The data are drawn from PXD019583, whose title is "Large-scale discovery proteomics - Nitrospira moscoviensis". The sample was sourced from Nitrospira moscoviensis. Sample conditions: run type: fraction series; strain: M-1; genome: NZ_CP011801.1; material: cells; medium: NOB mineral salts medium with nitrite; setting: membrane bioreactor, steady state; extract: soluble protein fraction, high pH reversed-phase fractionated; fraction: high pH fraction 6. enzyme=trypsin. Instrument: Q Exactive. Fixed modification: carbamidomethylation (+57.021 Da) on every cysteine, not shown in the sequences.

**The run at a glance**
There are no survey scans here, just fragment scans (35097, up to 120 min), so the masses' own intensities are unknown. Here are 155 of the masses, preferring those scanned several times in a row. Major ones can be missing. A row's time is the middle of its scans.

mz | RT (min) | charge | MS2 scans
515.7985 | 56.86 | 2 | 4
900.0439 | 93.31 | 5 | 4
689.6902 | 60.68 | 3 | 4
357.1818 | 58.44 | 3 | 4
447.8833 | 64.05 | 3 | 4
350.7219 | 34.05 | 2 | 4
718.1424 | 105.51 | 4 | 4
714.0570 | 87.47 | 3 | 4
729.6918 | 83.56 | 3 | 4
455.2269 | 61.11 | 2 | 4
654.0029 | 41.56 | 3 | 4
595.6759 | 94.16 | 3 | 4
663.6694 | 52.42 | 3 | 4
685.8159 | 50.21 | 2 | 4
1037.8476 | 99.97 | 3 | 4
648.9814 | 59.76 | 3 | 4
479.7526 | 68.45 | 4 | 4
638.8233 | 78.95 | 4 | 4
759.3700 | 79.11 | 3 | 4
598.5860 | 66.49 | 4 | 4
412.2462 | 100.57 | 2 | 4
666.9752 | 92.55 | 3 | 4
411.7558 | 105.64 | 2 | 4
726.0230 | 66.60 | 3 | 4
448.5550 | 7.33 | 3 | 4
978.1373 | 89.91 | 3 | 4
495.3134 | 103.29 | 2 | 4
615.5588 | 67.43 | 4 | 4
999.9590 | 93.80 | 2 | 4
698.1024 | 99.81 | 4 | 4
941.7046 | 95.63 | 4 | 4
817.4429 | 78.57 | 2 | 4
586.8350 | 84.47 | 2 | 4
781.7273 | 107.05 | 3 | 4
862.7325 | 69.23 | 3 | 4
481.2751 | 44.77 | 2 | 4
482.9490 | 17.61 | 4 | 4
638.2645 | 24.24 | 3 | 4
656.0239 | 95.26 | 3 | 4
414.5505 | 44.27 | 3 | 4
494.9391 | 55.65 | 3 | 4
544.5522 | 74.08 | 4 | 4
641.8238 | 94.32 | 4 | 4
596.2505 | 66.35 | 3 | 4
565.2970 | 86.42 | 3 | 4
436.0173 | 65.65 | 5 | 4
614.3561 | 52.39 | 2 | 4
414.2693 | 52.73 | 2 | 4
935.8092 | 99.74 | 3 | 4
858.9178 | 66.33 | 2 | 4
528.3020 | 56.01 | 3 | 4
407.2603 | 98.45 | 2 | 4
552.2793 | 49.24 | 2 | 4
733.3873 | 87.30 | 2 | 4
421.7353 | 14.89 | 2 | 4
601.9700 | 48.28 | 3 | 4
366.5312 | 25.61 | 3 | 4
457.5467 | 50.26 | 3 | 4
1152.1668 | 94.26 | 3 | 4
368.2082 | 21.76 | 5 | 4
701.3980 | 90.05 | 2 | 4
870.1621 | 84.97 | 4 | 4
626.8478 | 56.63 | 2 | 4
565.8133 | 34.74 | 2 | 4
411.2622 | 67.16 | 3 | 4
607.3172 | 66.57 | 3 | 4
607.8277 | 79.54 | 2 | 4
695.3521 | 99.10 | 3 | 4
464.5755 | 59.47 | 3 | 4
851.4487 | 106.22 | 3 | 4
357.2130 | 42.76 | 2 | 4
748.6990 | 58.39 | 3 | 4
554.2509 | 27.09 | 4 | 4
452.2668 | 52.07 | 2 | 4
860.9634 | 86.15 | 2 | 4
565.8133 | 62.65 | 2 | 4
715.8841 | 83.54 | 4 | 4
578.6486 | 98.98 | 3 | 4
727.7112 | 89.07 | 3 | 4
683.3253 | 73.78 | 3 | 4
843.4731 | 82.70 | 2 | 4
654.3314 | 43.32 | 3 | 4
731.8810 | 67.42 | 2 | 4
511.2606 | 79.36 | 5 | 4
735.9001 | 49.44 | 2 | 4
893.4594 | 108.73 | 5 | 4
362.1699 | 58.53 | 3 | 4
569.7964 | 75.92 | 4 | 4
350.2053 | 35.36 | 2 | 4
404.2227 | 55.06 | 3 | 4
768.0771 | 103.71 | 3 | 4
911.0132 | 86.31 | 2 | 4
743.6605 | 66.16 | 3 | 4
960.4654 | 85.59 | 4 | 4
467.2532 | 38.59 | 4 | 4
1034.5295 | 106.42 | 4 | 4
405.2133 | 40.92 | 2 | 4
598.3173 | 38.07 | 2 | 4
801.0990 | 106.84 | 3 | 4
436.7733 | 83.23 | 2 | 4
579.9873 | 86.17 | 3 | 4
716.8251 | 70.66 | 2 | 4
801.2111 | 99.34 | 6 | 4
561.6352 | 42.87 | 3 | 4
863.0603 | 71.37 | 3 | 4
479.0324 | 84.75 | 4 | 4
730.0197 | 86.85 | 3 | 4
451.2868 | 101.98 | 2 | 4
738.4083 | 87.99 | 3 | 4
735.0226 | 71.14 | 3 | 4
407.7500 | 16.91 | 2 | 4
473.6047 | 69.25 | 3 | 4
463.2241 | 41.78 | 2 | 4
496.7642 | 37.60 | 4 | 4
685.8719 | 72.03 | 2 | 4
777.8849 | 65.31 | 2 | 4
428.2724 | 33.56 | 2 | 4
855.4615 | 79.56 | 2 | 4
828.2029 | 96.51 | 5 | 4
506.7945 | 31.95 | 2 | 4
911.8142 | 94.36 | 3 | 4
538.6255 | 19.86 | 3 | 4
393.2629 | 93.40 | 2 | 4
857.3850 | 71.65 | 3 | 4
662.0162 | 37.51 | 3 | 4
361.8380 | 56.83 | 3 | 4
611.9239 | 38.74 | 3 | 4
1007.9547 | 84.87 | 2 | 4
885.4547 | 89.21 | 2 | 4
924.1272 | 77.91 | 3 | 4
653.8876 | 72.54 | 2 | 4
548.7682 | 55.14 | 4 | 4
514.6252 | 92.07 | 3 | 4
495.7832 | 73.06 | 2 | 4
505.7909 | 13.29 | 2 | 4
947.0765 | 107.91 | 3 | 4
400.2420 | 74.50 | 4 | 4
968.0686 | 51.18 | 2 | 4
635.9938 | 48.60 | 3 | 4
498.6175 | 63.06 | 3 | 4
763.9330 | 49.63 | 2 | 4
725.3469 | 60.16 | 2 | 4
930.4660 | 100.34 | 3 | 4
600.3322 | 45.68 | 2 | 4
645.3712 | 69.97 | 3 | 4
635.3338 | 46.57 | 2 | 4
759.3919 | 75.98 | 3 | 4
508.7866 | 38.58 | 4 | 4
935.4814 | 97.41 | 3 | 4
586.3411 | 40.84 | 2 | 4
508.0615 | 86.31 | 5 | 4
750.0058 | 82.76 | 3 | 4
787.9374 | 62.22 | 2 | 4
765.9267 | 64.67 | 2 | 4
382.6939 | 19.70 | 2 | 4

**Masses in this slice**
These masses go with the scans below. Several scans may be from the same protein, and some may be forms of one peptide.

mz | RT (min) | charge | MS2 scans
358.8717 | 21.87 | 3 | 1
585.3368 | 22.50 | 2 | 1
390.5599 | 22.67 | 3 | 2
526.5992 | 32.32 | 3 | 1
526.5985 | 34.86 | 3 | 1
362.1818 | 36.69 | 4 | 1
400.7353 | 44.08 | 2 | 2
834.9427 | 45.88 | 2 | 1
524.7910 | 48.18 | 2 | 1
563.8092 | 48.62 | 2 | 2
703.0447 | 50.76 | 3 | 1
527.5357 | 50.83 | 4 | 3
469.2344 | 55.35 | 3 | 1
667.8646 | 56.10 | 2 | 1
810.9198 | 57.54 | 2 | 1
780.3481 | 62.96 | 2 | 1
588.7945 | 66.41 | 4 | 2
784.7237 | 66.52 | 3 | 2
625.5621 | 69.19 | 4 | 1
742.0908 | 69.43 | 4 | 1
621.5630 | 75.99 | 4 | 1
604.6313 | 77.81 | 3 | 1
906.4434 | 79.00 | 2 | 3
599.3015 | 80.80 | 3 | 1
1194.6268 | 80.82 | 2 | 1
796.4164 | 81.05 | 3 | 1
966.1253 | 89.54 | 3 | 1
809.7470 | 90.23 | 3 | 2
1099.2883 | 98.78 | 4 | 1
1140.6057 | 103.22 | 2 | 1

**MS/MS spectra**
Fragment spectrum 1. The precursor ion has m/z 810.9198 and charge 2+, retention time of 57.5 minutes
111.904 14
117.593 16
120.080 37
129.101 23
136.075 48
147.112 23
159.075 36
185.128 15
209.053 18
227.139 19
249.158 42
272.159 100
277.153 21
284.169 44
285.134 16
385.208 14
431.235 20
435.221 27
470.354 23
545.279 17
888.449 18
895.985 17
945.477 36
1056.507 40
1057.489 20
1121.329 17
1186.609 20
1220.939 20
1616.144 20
Suggested sequence: SAIYLQGTQLDFHK
Confidence: confident, 99%
Source protein: FeS cluster assembly protein (iscA, A0A0K2GJ83)
What each peak is: 147.112 (y1), 284.169 (y2), 431.235 (y3), 888.449 (y7), 945.477 (y8), 1186.609 (y10), 159.075 (b2), 272.159 (b3), 435.221 (b4), 129.101 (y1-H2O), 1056.507 (y9-NH3), 185.128 (internal AI), 249.158 (internal IY-CO), 277.153 (internal IY), 285.134 (internal FH), 120.080 (F immonium), 136.075 (Y immonium)

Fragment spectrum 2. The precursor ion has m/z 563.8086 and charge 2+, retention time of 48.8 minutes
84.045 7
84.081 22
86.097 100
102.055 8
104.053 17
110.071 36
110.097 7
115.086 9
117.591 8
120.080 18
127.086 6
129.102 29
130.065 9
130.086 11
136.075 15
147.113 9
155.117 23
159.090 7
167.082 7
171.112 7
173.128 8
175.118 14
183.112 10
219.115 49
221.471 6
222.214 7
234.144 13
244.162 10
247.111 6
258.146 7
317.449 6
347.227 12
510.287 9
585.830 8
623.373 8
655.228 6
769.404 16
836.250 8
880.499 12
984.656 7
Suggested sequence: M[Oxidation]VSGILYISK
Confidence: confident, 99%
Source protein: Cell division protein FtsX (NITMOv2_3560, A0A0K2GH69)
What each peak is: 147.113 (y1), 234.144 (y2), 347.227 (y3), 510.287 (y4), 623.373 (y5), 880.499 (y8), 247.111 (b2), 129.102 (y1-H2O), 130.086 (y1-NH3), 183.112 (b2-CH4SO), 219.115 (a2), 171.112 (internal GI), 258.146 (internal SGI), 84.081 (K-NH3 immonium), 86.097 (L/I immonium), 104.053 (M immonium), 136.075 (Y immonium)

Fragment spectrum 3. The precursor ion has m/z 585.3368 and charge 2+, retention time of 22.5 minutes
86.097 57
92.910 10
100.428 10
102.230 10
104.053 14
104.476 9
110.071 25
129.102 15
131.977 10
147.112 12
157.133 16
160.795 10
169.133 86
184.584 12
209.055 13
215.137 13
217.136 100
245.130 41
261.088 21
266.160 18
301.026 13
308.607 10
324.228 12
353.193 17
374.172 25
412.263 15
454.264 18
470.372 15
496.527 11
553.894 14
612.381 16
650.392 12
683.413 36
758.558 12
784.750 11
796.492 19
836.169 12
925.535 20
Suggested sequence: LMEIALSHKK
Confidence: confident, 99%
Source protein: Uncharacterized protein (NITMOv2_3620, A0A0K2GHC3)
What each peak is: 147.112 (y1), 412.263 (y3), 612.381 (y5), 683.413 (y6), 796.492 (y7), 925.535 (y8), 245.130 (b2), 374.172 (b3), 129.102 (y1-H2O), 454.264 (y8-H2O++), 217.136 (a2), 261.088 (internal ME), 266.160 (internal HK), 353.193 (internal SHK), 86.097 (L/I immonium), 104.053 (M immonium), 110.071 (H immonium)

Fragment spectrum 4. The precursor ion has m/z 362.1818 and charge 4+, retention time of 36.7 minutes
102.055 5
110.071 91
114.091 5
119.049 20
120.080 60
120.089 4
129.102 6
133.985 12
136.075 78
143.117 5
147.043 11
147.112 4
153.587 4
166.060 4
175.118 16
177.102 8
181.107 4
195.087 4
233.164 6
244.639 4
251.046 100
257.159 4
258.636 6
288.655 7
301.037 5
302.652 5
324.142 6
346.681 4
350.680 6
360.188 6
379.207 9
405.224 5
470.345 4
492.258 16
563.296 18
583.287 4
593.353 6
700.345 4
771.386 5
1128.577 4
Suggested sequence: YGFHGIAHASMVR
Confidence: confident, 99%
Source protein: Acetate kinase (ackA, A0A0K2GDC4)
What each peak is: 175.118 (y1), 405.224 (y3), 492.258 (y4), 563.296 (y5), 700.345 (y6), 350.680 (y6++), 771.386 (y7), 360.188 (y10+++), 257.159 (y2-NH3), 195.087 (internal HG), 379.207 (internal HGIA), 110.071 (H immonium), 120.080 (F immonium), 136.075 (Y immonium)

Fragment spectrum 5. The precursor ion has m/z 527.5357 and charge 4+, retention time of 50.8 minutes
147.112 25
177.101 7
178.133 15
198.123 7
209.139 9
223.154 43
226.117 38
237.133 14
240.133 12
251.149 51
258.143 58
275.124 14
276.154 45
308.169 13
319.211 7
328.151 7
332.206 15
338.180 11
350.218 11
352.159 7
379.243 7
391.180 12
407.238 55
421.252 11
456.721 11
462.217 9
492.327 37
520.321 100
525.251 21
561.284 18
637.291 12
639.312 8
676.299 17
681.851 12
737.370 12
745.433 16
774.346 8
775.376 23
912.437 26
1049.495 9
Suggested sequence: HLVGLPQLTVHHVDVADEK
Confidence: confident, 99%
Source protein: GDP-mannose 4,6-dehydratase (MUR, A0A0K2GG12)
What each peak is: 147.112 (y1), 276.154 (y2), 391.180 (y3), 462.217 (y4), 561.284 (y5), 775.376 (y7), 912.437 (y8), 456.721 (y8++), 1049.495 (y9), 525.251 (y9++), 681.851 (y12++), 251.149 (b2), 350.218 (b3), 407.238 (b4), 520.321 (b5), 745.433 (b7), 258.143 (y2-H2O), 737.370 (y13-NH3++), 332.206 (b3-H2O), 421.252 (b8-NH3++), 223.154 (a2), 379.243 (a4), 492.327 (a5), 198.123 (internal PQ-CO), 209.139 (internal VH-CO), 226.117 (internal PQ), 237.133 (internal VH), 275.124 (internal HH), 338.180 (internal TVH), 352.159 (internal HVD)

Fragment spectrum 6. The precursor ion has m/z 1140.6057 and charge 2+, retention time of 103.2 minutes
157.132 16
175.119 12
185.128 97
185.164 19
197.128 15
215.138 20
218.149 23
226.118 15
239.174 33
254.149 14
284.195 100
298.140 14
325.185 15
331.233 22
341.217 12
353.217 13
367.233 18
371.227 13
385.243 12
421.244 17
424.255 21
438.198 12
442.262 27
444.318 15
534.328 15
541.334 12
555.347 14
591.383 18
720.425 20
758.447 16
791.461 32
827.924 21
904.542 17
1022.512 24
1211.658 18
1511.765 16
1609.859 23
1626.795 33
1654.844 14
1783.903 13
Suggested sequence: IAVITGVN[Deamidated]GQDGSYLAEFLLAK
Confidence: fairly confident, 90%
Source protein: GDP-mannose 4,6-dehydratase (MUR, A0A0K2GG12)
What each peak is: 218.149 (y2), 331.233 (y3), 444.318 (y4), 591.383 (y5), 720.425 (y6), 791.461 (y7), 904.542 (y8), 1211.658 (y11), 1511.765 (y14), 1626.795 (y15), 185.128 (b2), 284.195 (b3), 555.347 (b6), 157.132 (a2), 197.128 (internal IT-H2O), 215.138 (internal IT), 371.227 (internal VITG), 385.243 (internal AVIT)

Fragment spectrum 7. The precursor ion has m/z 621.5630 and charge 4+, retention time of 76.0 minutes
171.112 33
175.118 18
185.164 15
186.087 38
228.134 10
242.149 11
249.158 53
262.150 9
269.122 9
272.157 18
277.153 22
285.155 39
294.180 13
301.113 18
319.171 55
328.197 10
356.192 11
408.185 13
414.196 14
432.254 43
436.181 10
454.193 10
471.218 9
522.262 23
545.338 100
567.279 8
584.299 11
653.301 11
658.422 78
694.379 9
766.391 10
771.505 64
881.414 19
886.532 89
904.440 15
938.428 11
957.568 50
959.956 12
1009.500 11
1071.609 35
Suggested sequence: SAIYLQGTQLDFHKDLMGGNFK
Confidence: fairly confident, 90%
Source protein: FeS cluster assembly protein (iscA, A0A0K2GJ83)
What each peak is: 294.180 (y2), 522.262 (y5), 653.301 (y6), 766.391 (y7), 881.414 (y8), 1009.500 (y9), 584.299 (y15+++), 904.440 (y16++), 272.157 (b3), 277.153 (y2-NH3), 959.956 (y17-NH3++)

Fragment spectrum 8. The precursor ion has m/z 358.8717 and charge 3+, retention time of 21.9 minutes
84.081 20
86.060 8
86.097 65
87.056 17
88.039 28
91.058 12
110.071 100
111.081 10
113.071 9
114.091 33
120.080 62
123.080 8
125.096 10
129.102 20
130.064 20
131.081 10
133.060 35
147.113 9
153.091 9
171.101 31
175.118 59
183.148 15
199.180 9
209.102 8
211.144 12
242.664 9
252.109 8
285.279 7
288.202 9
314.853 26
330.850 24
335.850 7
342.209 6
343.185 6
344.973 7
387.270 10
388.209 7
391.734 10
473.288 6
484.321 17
Suggested sequence: LIHHLVSAAN
Confidence: tentative, 60%
Source protein: Glutamine amidotransferase (NITMOv2_0421, A0A0K2G8D1), if the peptide is right
What each peak is: 133.060 (y1), 391.734 (b7-H2O++), 199.180 (a2), 388.209 (internal IHH), 86.097 (L/I immonium), 87.056 (N immonium), 110.071 (H immonium)

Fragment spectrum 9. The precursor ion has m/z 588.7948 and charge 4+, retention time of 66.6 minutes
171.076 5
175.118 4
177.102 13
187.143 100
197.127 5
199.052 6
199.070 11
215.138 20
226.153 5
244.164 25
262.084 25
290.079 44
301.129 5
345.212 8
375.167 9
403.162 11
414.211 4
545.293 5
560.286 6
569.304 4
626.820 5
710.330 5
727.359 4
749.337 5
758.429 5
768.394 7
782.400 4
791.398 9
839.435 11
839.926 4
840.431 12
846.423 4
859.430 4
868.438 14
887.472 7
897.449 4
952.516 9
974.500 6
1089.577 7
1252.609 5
Suggested sequence: TICEIGPSEIYHLAAQSHTPK
Confidence: confident, 99%
Source protein: GDP-mannose 4,6-dehydratase (MUR, A0A0K2GG12)
What each peak is: 244.164 (y2), 345.212 (y3), 569.304 (y5), 768.394 (y7), 839.435 (y8), 952.516 (y9), 1089.577 (y10), 545.293 (y10++), 626.820 (y11++), 791.398 (y14++), 839.926 (y15++), 560.286 (y15+++), 868.438 (y16++), 215.138 (b2), 375.167 (b3), 226.153 (y2-H2O), 782.400 (y14-H2O++), 859.430 (y16-H2O++), 197.127 (b2-H2O), 187.143 (a2), 262.084 (internal CE-CO), 290.079 (internal CE), 301.129 (internal YH), 403.162 (internal ICE), 414.211 (internal IYH), 840.431 (y8 iso1)

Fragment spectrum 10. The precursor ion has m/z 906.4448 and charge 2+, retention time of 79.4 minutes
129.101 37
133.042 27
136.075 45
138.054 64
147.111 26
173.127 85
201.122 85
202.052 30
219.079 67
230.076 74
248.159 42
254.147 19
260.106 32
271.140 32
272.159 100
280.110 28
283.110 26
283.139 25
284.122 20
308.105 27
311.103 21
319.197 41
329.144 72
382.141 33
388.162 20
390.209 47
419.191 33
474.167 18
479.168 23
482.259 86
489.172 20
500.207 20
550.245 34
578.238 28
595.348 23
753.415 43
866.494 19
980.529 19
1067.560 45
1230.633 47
Suggested sequence: SLAM[Oxidation]YYSNLGTIYATK
Confidence: confident, 99%
Source protein: Uncharacterized protein (NITMOv2_3620, A0A0K2GHC3)
What each peak is: 147.111 (y1), 248.159 (y2), 319.197 (y3), 482.259 (y4), 595.348 (y5), 753.415 (y7), 866.494 (y8), 980.529 (y9), 1067.560 (y10), 1230.633 (y11), 201.122 (b2), 272.159 (b3), 419.191 (b4), 129.101 (y1-H2O), 254.147 (b3-H2O), 173.127 (a2), 219.079 (internal AM[Oxidation]), 283.110 (internal M[Oxidation]Y-CO), 311.103 (internal M[Oxidation]Y), 382.141 (internal AM[Oxidation]Y), 474.167 (internal M[Oxidation]YY), 136.075 (Y immonium)

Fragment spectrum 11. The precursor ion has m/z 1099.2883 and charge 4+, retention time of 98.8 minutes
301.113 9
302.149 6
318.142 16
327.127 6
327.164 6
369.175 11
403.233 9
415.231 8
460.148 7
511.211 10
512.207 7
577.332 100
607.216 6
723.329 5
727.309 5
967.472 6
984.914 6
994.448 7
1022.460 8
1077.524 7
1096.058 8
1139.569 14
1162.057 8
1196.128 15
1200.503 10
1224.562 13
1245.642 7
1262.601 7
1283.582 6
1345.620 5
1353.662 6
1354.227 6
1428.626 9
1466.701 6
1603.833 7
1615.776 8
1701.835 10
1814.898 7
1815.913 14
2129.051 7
Suggested sequence: QDGIDQTDKTDQTNQTNVLSGVTIFLDRDGTLNPDPGYIK as its M+1 isotope
Confidence: tentative, 55%
Source protein: lipopolysaccharide heptosyltransferase II (gmhB, A0A0K2GGF9), if the peptide is right
What each peak is: 577.332 (y5), 1096.058 (y20++), 1139.569 (y21++), 1196.128 (y22++), 1245.642 (y23++), 301.113 (b3), 511.211 (b5-H2O), 512.207 (b5-NH3), 1200.503 (b11-NH3), 1428.626 (b13-H2O), 318.142 (internal PGY), 327.127 (internal NPD)

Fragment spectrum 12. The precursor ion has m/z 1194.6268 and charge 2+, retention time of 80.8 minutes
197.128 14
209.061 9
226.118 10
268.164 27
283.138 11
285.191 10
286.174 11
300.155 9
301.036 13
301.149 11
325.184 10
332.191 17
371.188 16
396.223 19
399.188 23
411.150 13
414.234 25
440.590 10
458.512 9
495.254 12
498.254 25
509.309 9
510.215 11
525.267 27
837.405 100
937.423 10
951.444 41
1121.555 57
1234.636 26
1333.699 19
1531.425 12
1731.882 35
Suggested sequence: LTAAGIEPSDVVIGINPGSTYGGAK as its M+1 isotope
Confidence: fairly confident, 90%
Source protein: lipopolysaccharide heptosyltransferase II (gmhB, A0A0K2GGF9)
What each peak is: 332.191 (y4), 495.254 (y5), 837.405 (y9), 951.444 (y10), 1121.555 (y12), 1234.636 (y13), 1333.699 (y14), 1731.882 (y18), 286.174 (b3), 414.234 (b5), 197.128 (b2-H2O), 268.164 (b3-H2O), 396.223 (b5-H2O), 509.309 (b6-H2O), 300.155 (internal GIE), 301.149 (internal TAAG), 325.184 (internal INP), 371.188 (internal AGIE), 399.188 (internal PSDV), 498.254 (internal PSDVV)

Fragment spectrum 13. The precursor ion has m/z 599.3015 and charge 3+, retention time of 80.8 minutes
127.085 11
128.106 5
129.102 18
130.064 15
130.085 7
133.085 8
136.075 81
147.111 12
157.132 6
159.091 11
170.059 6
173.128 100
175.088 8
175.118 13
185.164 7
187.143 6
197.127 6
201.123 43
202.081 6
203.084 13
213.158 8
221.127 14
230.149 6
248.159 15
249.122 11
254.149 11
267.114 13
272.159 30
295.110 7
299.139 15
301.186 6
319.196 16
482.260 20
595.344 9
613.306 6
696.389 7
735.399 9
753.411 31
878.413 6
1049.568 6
Compared with scan 10, this peptide measures about 15.99 Da lighter. Shared peaks include that scan's b2, b3, y1, y2, y3, y4, y5 and y7.
Suggested sequence: SLAMYYSNLGTIYATK
Confidence: confident, 99%
Source protein: Uncharacterized protein (NITMOv2_3620, A0A0K2GHC3)
What each peak is: 147.111 (y1), 248.159 (y2), 319.196 (y3), 482.260 (y4), 595.344 (y5), 696.389 (y6), 753.411 (y7), 201.123 (b2), 272.159 (b3), 129.102 (y1-H2O), 130.085 (y1-NH3), 230.149 (y2-H2O), 301.186 (y3-H2O), 735.399 (y7-H2O), 1049.568 (y10-H2O), 254.149 (b3-H2O), 173.128 (a2), 175.088 (internal AM-CO), 202.081 (internal SN), 203.084 (internal AM), 267.114 (internal MY-CO), 295.110 (internal MY), 136.075 (Y immonium)

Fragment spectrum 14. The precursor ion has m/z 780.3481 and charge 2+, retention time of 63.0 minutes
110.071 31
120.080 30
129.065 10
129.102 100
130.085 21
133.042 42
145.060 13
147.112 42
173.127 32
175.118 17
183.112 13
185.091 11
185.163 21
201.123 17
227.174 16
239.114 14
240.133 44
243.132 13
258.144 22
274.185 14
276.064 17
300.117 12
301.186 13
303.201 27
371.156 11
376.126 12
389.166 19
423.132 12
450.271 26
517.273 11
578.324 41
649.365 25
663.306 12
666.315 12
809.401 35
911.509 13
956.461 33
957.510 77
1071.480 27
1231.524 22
Suggested sequence: ISGACDFCAGAFGVK
Confidence: confident, 99%
Source protein: DsrE family protein (NITMOv2_4227, A0A0K2GI45)
What each peak is: 147.112 (y1), 303.201 (y3), 450.271 (y4), 578.324 (y6), 649.365 (y7), 809.401 (y8), 956.461 (y9), 1071.480 (y10), 1231.524 (y11), 201.123 (b2), 258.144 (b3), 129.102 (y1-H2O), 130.085 (y1-NH3), 183.112 (b2-H2O), 240.133 (b3-H2O), 173.127 (a2), 129.065 (internal GA), 145.060 (internal SG), 276.064 (internal CD), 376.126 (internal SGAC), 423.132 (internal CDF), 120.080 (F immonium), 133.042 (C(cam) immonium)

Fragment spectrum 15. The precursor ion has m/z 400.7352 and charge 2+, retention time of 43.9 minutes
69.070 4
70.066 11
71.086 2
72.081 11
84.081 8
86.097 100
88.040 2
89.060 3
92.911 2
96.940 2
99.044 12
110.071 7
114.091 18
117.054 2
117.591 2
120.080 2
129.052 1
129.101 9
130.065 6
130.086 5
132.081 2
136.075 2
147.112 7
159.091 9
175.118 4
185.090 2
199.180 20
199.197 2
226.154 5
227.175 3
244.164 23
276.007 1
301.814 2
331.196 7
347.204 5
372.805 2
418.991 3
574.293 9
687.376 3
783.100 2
Suggested sequence: ILGWSPK
Confidence: confident, 99%
Source protein: GDP-mannose 4,6-dehydratase (MUR, A0A0K2GG12)
What each peak is: 147.112 (y1), 244.164 (y2), 331.196 (y3), 574.293 (y5), 687.376 (y6), 227.175 (b2), 129.101 (y1-H2O), 130.086 (y1-NH3), 226.154 (y2-H2O), 199.180 (a2), 185.090 (internal SP), 70.066 (P immonium), 84.081 (K-NH3 immonium), 86.097 (L/I immonium), 159.091 (W immonium)

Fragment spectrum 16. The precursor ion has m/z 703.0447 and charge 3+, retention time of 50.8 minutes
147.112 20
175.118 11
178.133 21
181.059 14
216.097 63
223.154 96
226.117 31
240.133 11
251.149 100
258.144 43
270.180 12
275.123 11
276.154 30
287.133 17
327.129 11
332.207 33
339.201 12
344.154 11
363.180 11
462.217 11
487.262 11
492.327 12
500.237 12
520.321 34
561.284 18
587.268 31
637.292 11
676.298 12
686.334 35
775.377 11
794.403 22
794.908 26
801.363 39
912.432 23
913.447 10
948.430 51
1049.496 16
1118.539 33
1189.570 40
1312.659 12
The same neutral mass as scan 5, at another charge and at about the same time. Recurring here: scan 5's b5, y1, y2, y4, y5, y7, y8 and y9.
Suggested sequence: HLVGLPQLTVHHVDVADEK
Confidence: confident, 99%
Source protein: GDP-mannose 4,6-dehydratase (MUR, A0A0K2GG12)
What each peak is: 147.112 (y1), 276.154 (y2), 462.217 (y4), 561.284 (y5), 775.377 (y7), 912.432 (y8), 1049.496 (y9), 794.403 (y14++), 251.149 (b2), 520.321 (b5), 258.144 (y2-H2O), 332.207 (b3-H2O), 223.154 (a2), 492.327 (a5), 226.117 (internal PQ), 270.180 (internal LVG), 275.123 (internal HH), 339.201 (internal LPQ), 794.908 (y14++ iso1)

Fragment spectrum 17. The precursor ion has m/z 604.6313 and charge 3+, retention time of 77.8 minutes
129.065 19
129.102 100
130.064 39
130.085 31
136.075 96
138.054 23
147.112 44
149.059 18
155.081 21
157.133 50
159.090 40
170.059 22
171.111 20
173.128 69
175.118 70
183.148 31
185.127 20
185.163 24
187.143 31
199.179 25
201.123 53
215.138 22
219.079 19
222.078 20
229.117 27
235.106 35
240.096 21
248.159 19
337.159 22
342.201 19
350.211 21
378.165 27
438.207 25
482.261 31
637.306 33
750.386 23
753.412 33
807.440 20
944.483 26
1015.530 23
The same neutral mass as scan 10, at another charge, but 2 min earlier. The peaks in common include scan 10's b2, y1, y2, y4 and y7.
Suggested sequence: SLAM[Oxidation]YYSNLGTIYATK
Confidence: fairly confident, 90%
Source protein: Uncharacterized protein (NITMOv2_3620, A0A0K2GHC3)
What each peak is: 147.112 (y1), 248.159 (y2), 482.261 (y4), 753.412 (y7), 201.123 (b2), 129.102 (y1-H2O), 130.085 (y1-NH3), 173.128 (a2), 136.075 (Y immonium)

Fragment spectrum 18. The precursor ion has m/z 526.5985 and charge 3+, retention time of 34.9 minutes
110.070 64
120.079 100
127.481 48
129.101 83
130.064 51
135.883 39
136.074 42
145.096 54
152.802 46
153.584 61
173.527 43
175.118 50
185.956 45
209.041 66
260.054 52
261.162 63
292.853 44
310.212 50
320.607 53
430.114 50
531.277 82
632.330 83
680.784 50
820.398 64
Suggested sequence: RLM[Oxidation]NVQGMTEGGLR
Confidence: fairly confident, 90%
Source protein: FeS cluster assembly protein (iscA, A0A0K2GJ83)
What each peak is: 175.118 (y1), 632.330 (y6), 820.398 (y8), 531.277 (b4)

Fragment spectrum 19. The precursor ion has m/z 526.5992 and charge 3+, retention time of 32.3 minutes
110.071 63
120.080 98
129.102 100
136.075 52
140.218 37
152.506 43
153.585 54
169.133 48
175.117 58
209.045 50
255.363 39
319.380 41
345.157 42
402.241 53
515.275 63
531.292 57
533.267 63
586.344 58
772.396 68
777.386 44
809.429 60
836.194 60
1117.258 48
Suggested sequence: RLMNVQGM[Oxidation]TEGGLR
Confidence: fairly confident, 90%
Source protein: FeS cluster assembly protein (iscA, A0A0K2GJ83)
What each peak is: 175.117 (y1), 402.241 (y4), 531.292 (y5), 515.275 (b4), 772.396 (y8-CH4SO)

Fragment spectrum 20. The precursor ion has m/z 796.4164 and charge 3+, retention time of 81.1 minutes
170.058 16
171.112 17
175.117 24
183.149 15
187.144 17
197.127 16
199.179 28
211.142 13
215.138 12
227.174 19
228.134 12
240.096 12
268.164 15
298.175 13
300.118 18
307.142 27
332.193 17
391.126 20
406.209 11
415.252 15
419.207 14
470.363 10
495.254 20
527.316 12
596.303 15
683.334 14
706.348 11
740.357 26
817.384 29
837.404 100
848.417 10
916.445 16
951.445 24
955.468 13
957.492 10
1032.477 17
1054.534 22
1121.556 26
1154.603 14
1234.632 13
Suggested sequence: LTAAGIEPSDVVIGINPGSTYGGAK
Confidence: confident, 99%
Source protein: lipopolysaccharide heptosyltransferase II (gmhB, A0A0K2GGF9)
What each peak is: 332.193 (y4), 495.254 (y5), 596.303 (y6), 683.334 (y7), 740.357 (y8), 837.404 (y9), 419.207 (y9++), 951.445 (y10), 1121.556 (y12), 1234.632 (y13), 215.138 (b2), 527.316 (b6), 955.468 (b10), 1054.534 (b11), 197.127 (b2-H2O), 268.164 (b3-H2O), 187.144 (a2), 171.112 (internal GI), 228.134 (internal IN), 300.118 (internal PSD)

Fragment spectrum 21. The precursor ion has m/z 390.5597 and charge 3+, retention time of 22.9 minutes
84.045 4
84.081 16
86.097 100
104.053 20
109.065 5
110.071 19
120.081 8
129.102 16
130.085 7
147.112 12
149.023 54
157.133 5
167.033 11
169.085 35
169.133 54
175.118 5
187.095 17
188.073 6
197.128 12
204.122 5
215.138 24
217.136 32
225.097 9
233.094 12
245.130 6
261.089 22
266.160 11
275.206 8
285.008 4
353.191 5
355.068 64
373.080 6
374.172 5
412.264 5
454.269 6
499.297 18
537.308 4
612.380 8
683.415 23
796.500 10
The same neutral mass as scan 3, in a different charge state and at about the same time. The peaks in common include that scan's b2, b3, y1, y3, y5, y6 and y7.
Suggested sequence: LMEIALSHKK
Confidence: confident, 99%
Source protein: Uncharacterized protein (NITMOv2_3620, A0A0K2GHC3)
What each peak is: 147.112 (y1), 275.206 (y2), 412.264 (y3), 499.297 (y4), 612.380 (y5), 683.415 (y6), 796.500 (y7), 245.130 (b2), 374.172 (b3), 129.102 (y1-H2O), 130.085 (y1-NH3), 454.269 (y8-H2O++), 217.136 (a2), 225.097 (internal SH), 233.094 (internal ME-CO), 261.089 (internal ME), 266.160 (internal HK), 353.191 (internal SHK), 84.045 (E-H2O immonium), 84.081 (K-NH3 immonium), 86.097 (L/I immonium), 104.053 (M immonium), 110.071 (H immonium)

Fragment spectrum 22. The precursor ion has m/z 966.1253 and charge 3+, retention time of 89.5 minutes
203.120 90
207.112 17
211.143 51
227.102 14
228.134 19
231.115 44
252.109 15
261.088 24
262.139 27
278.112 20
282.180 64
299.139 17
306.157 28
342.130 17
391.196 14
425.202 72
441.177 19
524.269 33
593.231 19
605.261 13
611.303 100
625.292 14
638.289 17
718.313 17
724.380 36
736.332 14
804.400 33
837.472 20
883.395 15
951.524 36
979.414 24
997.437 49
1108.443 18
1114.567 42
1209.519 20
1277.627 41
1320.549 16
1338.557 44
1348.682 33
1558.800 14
Suggested sequence: VMESAVEHNPDEPLAYYNLISVYDK
Confidence: confident, 99%
Source protein: Uncharacterized protein (NITMOv2_3620, A0A0K2GHC3)
What each peak is: 262.139 (y2), 425.202 (y3), 524.269 (y4), 611.303 (y5), 306.157 (y5++), 724.380 (y6), 837.472 (y7), 951.524 (y8), 1114.567 (y9), 1277.627 (y10), 1348.682 (y11), 1558.800 (y13), 231.115 (b2), 883.395 (b8), 997.437 (b9), 1209.519 (b11), 605.261 (b11++), 1338.557 (b12), 718.313 (b13++), 979.414 (b9-H2O), 1320.549 (b12-H2O), 203.120 (a2), 211.143 (internal PL), 227.102 (internal EP), 228.134 (internal NL), 252.109 (internal HN), 261.088 (internal ME), 278.112 (internal YN), 282.180 (internal PLA), 342.130 (internal PDE), 391.196 (internal YNL), 441.177 (internal YYN)

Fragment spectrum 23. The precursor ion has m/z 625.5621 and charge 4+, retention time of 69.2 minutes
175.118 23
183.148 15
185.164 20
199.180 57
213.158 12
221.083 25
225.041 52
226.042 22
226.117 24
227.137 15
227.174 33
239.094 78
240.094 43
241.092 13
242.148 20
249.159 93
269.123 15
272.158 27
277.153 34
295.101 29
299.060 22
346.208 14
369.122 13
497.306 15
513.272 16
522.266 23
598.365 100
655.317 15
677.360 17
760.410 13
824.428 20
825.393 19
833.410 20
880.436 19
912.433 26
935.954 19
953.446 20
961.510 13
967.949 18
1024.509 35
Against scan 7, the neutral mass is about 16.00 Da heavier. Shared peaks include that scan's b3 and y5. Moved by the same mass, divided by the ion's charge: scan 7's y16++ to 912.433.
Suggested sequence: SAIYLQGTQLDFHKDLM[Oxidation]GGNFK
Confidence: tentative, 60%
Source protein: FeS cluster assembly protein (iscA, A0A0K2GJ83), if the peptide is right
What each peak is: 522.266 (y5), 655.317 (y11++), 833.410 (y14++), 912.433 (y16++), 272.158 (b3), 277.153 (y2-NH3), 961.510 (y9-CH4SO), 880.436 (y16-CH4SO++), 967.949 (y17-NH3++)

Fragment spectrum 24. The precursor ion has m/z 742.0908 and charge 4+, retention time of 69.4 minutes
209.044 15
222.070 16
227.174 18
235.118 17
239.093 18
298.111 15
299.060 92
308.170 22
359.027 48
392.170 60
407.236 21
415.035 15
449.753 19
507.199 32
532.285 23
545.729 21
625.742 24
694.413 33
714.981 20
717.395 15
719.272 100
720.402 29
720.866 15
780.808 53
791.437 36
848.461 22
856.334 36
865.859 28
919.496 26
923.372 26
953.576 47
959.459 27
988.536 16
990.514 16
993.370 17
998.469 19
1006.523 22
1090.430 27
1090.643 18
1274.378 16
Suggested sequence: LGHVLEAAGASLDGIYFCPHHPDDGCR as its M+1 isotope
Confidence: confident, 99%
Source protein: lipopolysaccharide heptosyltransferase II (gmhB, A0A0K2GGF9)
What each peak is: 392.170 (y3), 507.199 (y4), 719.272 (y6), 856.334 (y7), 545.729 (y9++), 625.742 (y10++), 780.808 (y12++), 865.859 (y14++), 923.372 (y15++), 308.170 (b3), 407.236 (b4), 720.402 (b7), 791.437 (b8), 848.461 (b9), 919.496 (b10), 1006.523 (b11), 235.118 (internal PH)

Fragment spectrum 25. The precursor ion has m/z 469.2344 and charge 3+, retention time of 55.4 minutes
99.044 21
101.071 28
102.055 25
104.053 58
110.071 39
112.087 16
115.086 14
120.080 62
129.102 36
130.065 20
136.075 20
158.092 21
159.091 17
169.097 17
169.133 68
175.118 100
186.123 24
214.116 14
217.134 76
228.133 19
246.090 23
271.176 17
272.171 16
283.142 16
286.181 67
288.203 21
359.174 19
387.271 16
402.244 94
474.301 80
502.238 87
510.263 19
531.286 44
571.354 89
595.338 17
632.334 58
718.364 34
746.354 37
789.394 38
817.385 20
Compared with scan 19, this peptide measures about 172.09 Da lighter. Shared peaks include that scan's y1, y4 and y5.
Suggested sequence: LMNVQGMTEGGLR
Confidence: confident, 99%
Source protein: FeS cluster assembly protein (iscA, A0A0K2GJ83)
What each peak is: 175.118 (y1), 288.203 (y2), 402.244 (y4), 531.286 (y5), 632.334 (y6), 359.174 (b3), 158.092 (y1-NH3), 271.176 (y2-NH3), 746.354 (y7-NH3), 217.134 (a2), 228.133 (internal GGL), 101.071 (Q immonium), 102.055 (E immonium), 104.053 (M immonium), 112.087 (R-NH3 immonium)

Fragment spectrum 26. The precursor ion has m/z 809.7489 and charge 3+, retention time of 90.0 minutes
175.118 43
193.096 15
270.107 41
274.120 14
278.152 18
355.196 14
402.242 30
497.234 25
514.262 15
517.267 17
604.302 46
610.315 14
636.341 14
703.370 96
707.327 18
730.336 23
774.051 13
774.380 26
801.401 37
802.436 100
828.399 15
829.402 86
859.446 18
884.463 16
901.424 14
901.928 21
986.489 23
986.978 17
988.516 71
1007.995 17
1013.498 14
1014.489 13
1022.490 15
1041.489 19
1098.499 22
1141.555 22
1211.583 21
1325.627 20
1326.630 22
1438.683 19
Suggested sequence: unknown

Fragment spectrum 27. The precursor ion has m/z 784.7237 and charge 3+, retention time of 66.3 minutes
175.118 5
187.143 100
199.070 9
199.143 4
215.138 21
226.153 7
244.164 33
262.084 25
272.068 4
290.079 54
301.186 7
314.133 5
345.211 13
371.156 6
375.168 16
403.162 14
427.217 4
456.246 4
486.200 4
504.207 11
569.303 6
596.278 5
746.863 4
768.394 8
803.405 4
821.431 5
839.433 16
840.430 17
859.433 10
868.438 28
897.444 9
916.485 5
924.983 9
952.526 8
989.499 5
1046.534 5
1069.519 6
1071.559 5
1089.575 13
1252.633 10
Same neutral mass as scan 9, in a different charge state and at about the same time. Shared peaks include that scan's y2, y3, y5, y7, y8, y9, y10 and y16++.
Suggested sequence: TICEIGPSEIYHLAAQSHTPK
Confidence: confident, 99%
Source protein: GDP-mannose 4,6-dehydratase (MUR, A0A0K2GG12)
What each peak is: 244.164 (y2), 345.211 (y3), 569.303 (y5), 768.394 (y7), 839.433 (y8), 952.526 (y9), 1089.575 (y10), 1252.633 (y11), 868.438 (y16++), 924.983 (y17++), 989.499 (y18++), 1069.519 (y19++), 215.138 (b2), 375.168 (b3), 504.207 (b4), 226.153 (y2-H2O), 821.431 (y8-H2O), 1071.559 (y10-H2O), 859.433 (y16-H2O++), 486.200 (b4-H2O), 187.143 (a2), 262.084 (internal CE-CO), 272.068 (internal CE-H2O), 290.079 (internal CE), 314.133 (internal PSE), 371.156 (internal GPSE), 403.162 (internal ICE), 427.217 (internal PSEI), 840.430 (y8 iso1)

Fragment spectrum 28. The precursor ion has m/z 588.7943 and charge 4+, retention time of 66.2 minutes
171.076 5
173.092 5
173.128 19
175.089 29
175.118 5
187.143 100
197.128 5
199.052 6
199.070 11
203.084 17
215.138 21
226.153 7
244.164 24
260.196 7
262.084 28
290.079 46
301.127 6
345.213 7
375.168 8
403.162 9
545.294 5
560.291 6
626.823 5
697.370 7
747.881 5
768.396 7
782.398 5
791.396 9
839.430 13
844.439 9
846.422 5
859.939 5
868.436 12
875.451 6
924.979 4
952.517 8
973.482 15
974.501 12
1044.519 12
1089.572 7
The same neutral mass as scan 27, at another charge and at about the same time. Recurring here: scan 27's y2, y3, y7, y8, y9, y10, y16++ and y17++.
Suggested sequence: TICEIGPSEIYHLAAQSHTPK
Confidence: confident, 99%
Source protein: GDP-mannose 4,6-dehydratase (MUR, A0A0K2GG12)
What each peak is: 244.164 (y2), 345.213 (y3), 768.396 (y7), 839.430 (y8), 952.517 (y9), 1089.572 (y10), 545.294 (y10++), 626.823 (y11++), 747.881 (y13++), 791.396 (y14++), 560.291 (y15+++), 868.436 (y16++), 924.979 (y17++), 215.138 (b2), 375.168 (b3), 226.153 (y2-H2O), 782.398 (y14-H2O++), 197.128 (b2-H2O), 187.143 (a2), 262.084 (internal CE-CO), 290.079 (internal CE), 301.127 (internal YH), 403.162 (internal ICE)

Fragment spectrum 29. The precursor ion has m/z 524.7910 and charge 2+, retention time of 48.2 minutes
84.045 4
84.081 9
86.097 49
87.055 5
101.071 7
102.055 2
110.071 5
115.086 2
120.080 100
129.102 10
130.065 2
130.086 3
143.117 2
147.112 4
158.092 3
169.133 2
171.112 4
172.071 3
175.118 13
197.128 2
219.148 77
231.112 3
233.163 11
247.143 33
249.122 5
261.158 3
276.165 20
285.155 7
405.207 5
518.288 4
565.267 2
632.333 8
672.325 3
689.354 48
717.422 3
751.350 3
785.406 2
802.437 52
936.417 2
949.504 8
Suggested sequence: VFLGNLETR
Confidence: confident, 99%
Source protein: GDP-mannose 4,6-dehydratase (MUR, A0A0K2GG12)
What each peak is: 175.118 (y1), 276.165 (y2), 405.207 (y3), 518.288 (y4), 632.333 (y5), 689.354 (y6), 802.437 (y7), 949.504 (y8), 247.143 (b2), 158.092 (y1-NH3), 672.325 (y6-NH3), 785.406 (y7-NH3), 219.148 (a2), 143.117 (internal LG-CO), 171.112 (internal LG), 172.071 (internal GN), 233.163 (internal FL-CO), 261.158 (internal FL), 285.155 (internal LGN), 84.045 (E-H2O immonium), 86.097 (L/I immonium), 87.055 (N immonium), 102.055 (E immonium), 120.080 (F immonium)

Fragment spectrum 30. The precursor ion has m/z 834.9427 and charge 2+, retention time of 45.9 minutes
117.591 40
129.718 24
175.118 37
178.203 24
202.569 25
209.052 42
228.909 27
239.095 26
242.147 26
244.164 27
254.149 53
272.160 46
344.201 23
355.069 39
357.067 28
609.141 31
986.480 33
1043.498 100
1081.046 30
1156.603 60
Suggested sequence: AVTLQLGHGCSVTAVR
Confidence: fairly confident, 90%
Source protein: Acetate kinase (ackA, A0A0K2GDC4)
What each peak is: 175.118 (y1), 986.480 (y9), 1043.498 (y10), 1156.603 (y11), 272.160 (b3), 254.149 (b3-H2O), 244.164 (a3), 242.147 (internal LQ)

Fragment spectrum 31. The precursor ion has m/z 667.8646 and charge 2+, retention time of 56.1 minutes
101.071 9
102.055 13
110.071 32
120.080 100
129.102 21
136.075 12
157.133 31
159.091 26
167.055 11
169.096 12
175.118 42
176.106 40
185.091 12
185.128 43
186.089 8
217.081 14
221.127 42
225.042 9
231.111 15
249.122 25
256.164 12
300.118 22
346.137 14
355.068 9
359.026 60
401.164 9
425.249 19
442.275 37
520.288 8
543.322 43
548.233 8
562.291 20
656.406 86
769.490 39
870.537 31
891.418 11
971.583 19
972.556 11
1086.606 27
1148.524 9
Suggested sequence: FTDTTILTPAVR
Confidence: confident, 99%
Source protein: Acetate kinase (ackA, A0A0K2GDC4)
What each peak is: 175.118 (y1), 442.275 (y4), 543.322 (y5), 656.406 (y6), 769.490 (y7), 870.537 (y8), 971.583 (y9), 1086.606 (y10), 249.122 (b2), 425.249 (y4-NH3), 231.111 (b2-H2O), 346.137 (b3-H2O), 548.233 (b5-H2O), 221.127 (a2), 169.096 (internal PA), 217.081 (internal TD), 120.080 (F immonium)

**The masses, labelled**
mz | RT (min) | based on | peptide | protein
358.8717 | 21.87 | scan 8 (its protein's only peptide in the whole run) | LIHHLVSAAN (uncertain) | Glutamine amidotransferase (A0A0K2G8D1), if the peptide is right (rests on one peptide)
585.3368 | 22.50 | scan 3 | LMEIALSHKK | Uncharacterized protein (A0A0K2GHC3)
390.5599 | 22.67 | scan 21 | LMEIALSHKK | Uncharacterized protein (A0A0K2GHC3)
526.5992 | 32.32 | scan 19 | RLMNVQGM[Oxidation]TEGGLR | iscA
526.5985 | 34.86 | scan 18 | RLM[Oxidation]NVQGMTEGGLR | iscA
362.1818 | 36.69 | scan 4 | YGFHGIAHASMVR | ackA
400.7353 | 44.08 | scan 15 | ILGWSPK | MUR
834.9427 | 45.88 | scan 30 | AVTLQLGHGCSVTAVR | ackA
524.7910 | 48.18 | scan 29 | VFLGNLETR | MUR
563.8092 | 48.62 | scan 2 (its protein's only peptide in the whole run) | M[Oxidation]VSGILYISK | Cell division protein FtsX (A0A0K2GH69) (rests on one peptide)
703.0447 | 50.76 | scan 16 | HLVGLPQLTVHHVDVADEK | MUR
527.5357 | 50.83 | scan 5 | HLVGLPQLTVHHVDVADEK | MUR
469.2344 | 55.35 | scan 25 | LMNVQGMTEGGLR | iscA
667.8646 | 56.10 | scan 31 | FTDTTILTPAVR | ackA
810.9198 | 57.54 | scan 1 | SAIYLQGTQLDFHK | iscA
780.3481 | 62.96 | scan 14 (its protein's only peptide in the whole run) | ISGACDFCAGAFGVK | DsrE family protein (A0A0K2GI45) (rests on one peptide)
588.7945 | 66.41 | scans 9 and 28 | TICEIGPSEIYHLAAQSHTPK | MUR
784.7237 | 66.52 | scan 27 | TICEIGPSEIYHLAAQSHTPK | MUR
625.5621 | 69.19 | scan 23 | SAIYLQGTQLDFHKDLM[Oxidation]GGNFK (uncertain) | iscA, if the peptide is right
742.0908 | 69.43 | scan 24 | LGHVLEAAGASLDGIYFCPHHPDDGCR as its M+1 isotope | gmhB
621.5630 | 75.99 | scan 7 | SAIYLQGTQLDFHKDLMGGNFK | iscA
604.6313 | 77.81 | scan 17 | SLAM[Oxidation]YYSNLGTIYATK | Uncharacterized protein (A0A0K2GHC3)
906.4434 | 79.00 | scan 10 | SLAM[Oxidation]YYSNLGTIYATK | Uncharacterized protein (A0A0K2GHC3)
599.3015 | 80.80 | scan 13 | SLAMYYSNLGTIYATK | Uncharacterized protein (A0A0K2GHC3)
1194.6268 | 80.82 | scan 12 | LTAAGIEPSDVVIGINPGSTYGGAK as its M+1 isotope | gmhB
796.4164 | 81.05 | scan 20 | LTAAGIEPSDVVIGINPGSTYGGAK | gmhB
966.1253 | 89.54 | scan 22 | VMESAVEHNPDEPLAYYNLISVYDK | Uncharacterized protein (A0A0K2GHC3)
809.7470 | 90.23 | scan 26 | not assigned | -
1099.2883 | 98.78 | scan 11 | QDGIDQTDKTDQTNQTNVLSGVTIFLDRDGTLNPDPGYIK as its M+1 isotope (uncertain) | gmhB, if the peptide is right
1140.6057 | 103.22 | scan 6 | IAVITGVN[Deamidated]GQDGSYLAEFLLAK | MUR

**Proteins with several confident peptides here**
- Scans 1, 7, 18, 19 and 25: 4 peptides of FeS cluster assembly protein (iscA, A0A0K2GJ83). These scans cover residues 25-38 and 79-100 of its 118 residues. Scan 23 may belong here too.
- Scans 3, 10, 13, 17, 21 and 22: 3 peptides of Uncharacterized protein (NITMOv2_3620, A0A0K2GHC3). These scans cover residues 84-99, 202-211 and 218-242 of its 270 residues.
- Scans 4, 30 and 31: 3 peptides of Acetate kinase (ackA, A0A0K2GDC4). These scans cover residues 94-105, 173-185 and 200-215 of its 401 residues.
- Scans 5, 6, 9, 15, 16, 27, 28 and 29: 5 peptides of GDP-mannose 4,6-dehydratase (MUR, A0A0K2GG12). These scans cover residues 7-28, 54-72, 77-97, 217-225 and 304-310 of its 342 residues.
- Scans 12, 20 and 24: 2 peptides of lipopolysaccharide heptosyltransferase II (gmhB, A0A0K2GGF9). These scans cover residues 188-212 and 461-487 of its 594 residues. Scan 11 may belong here too.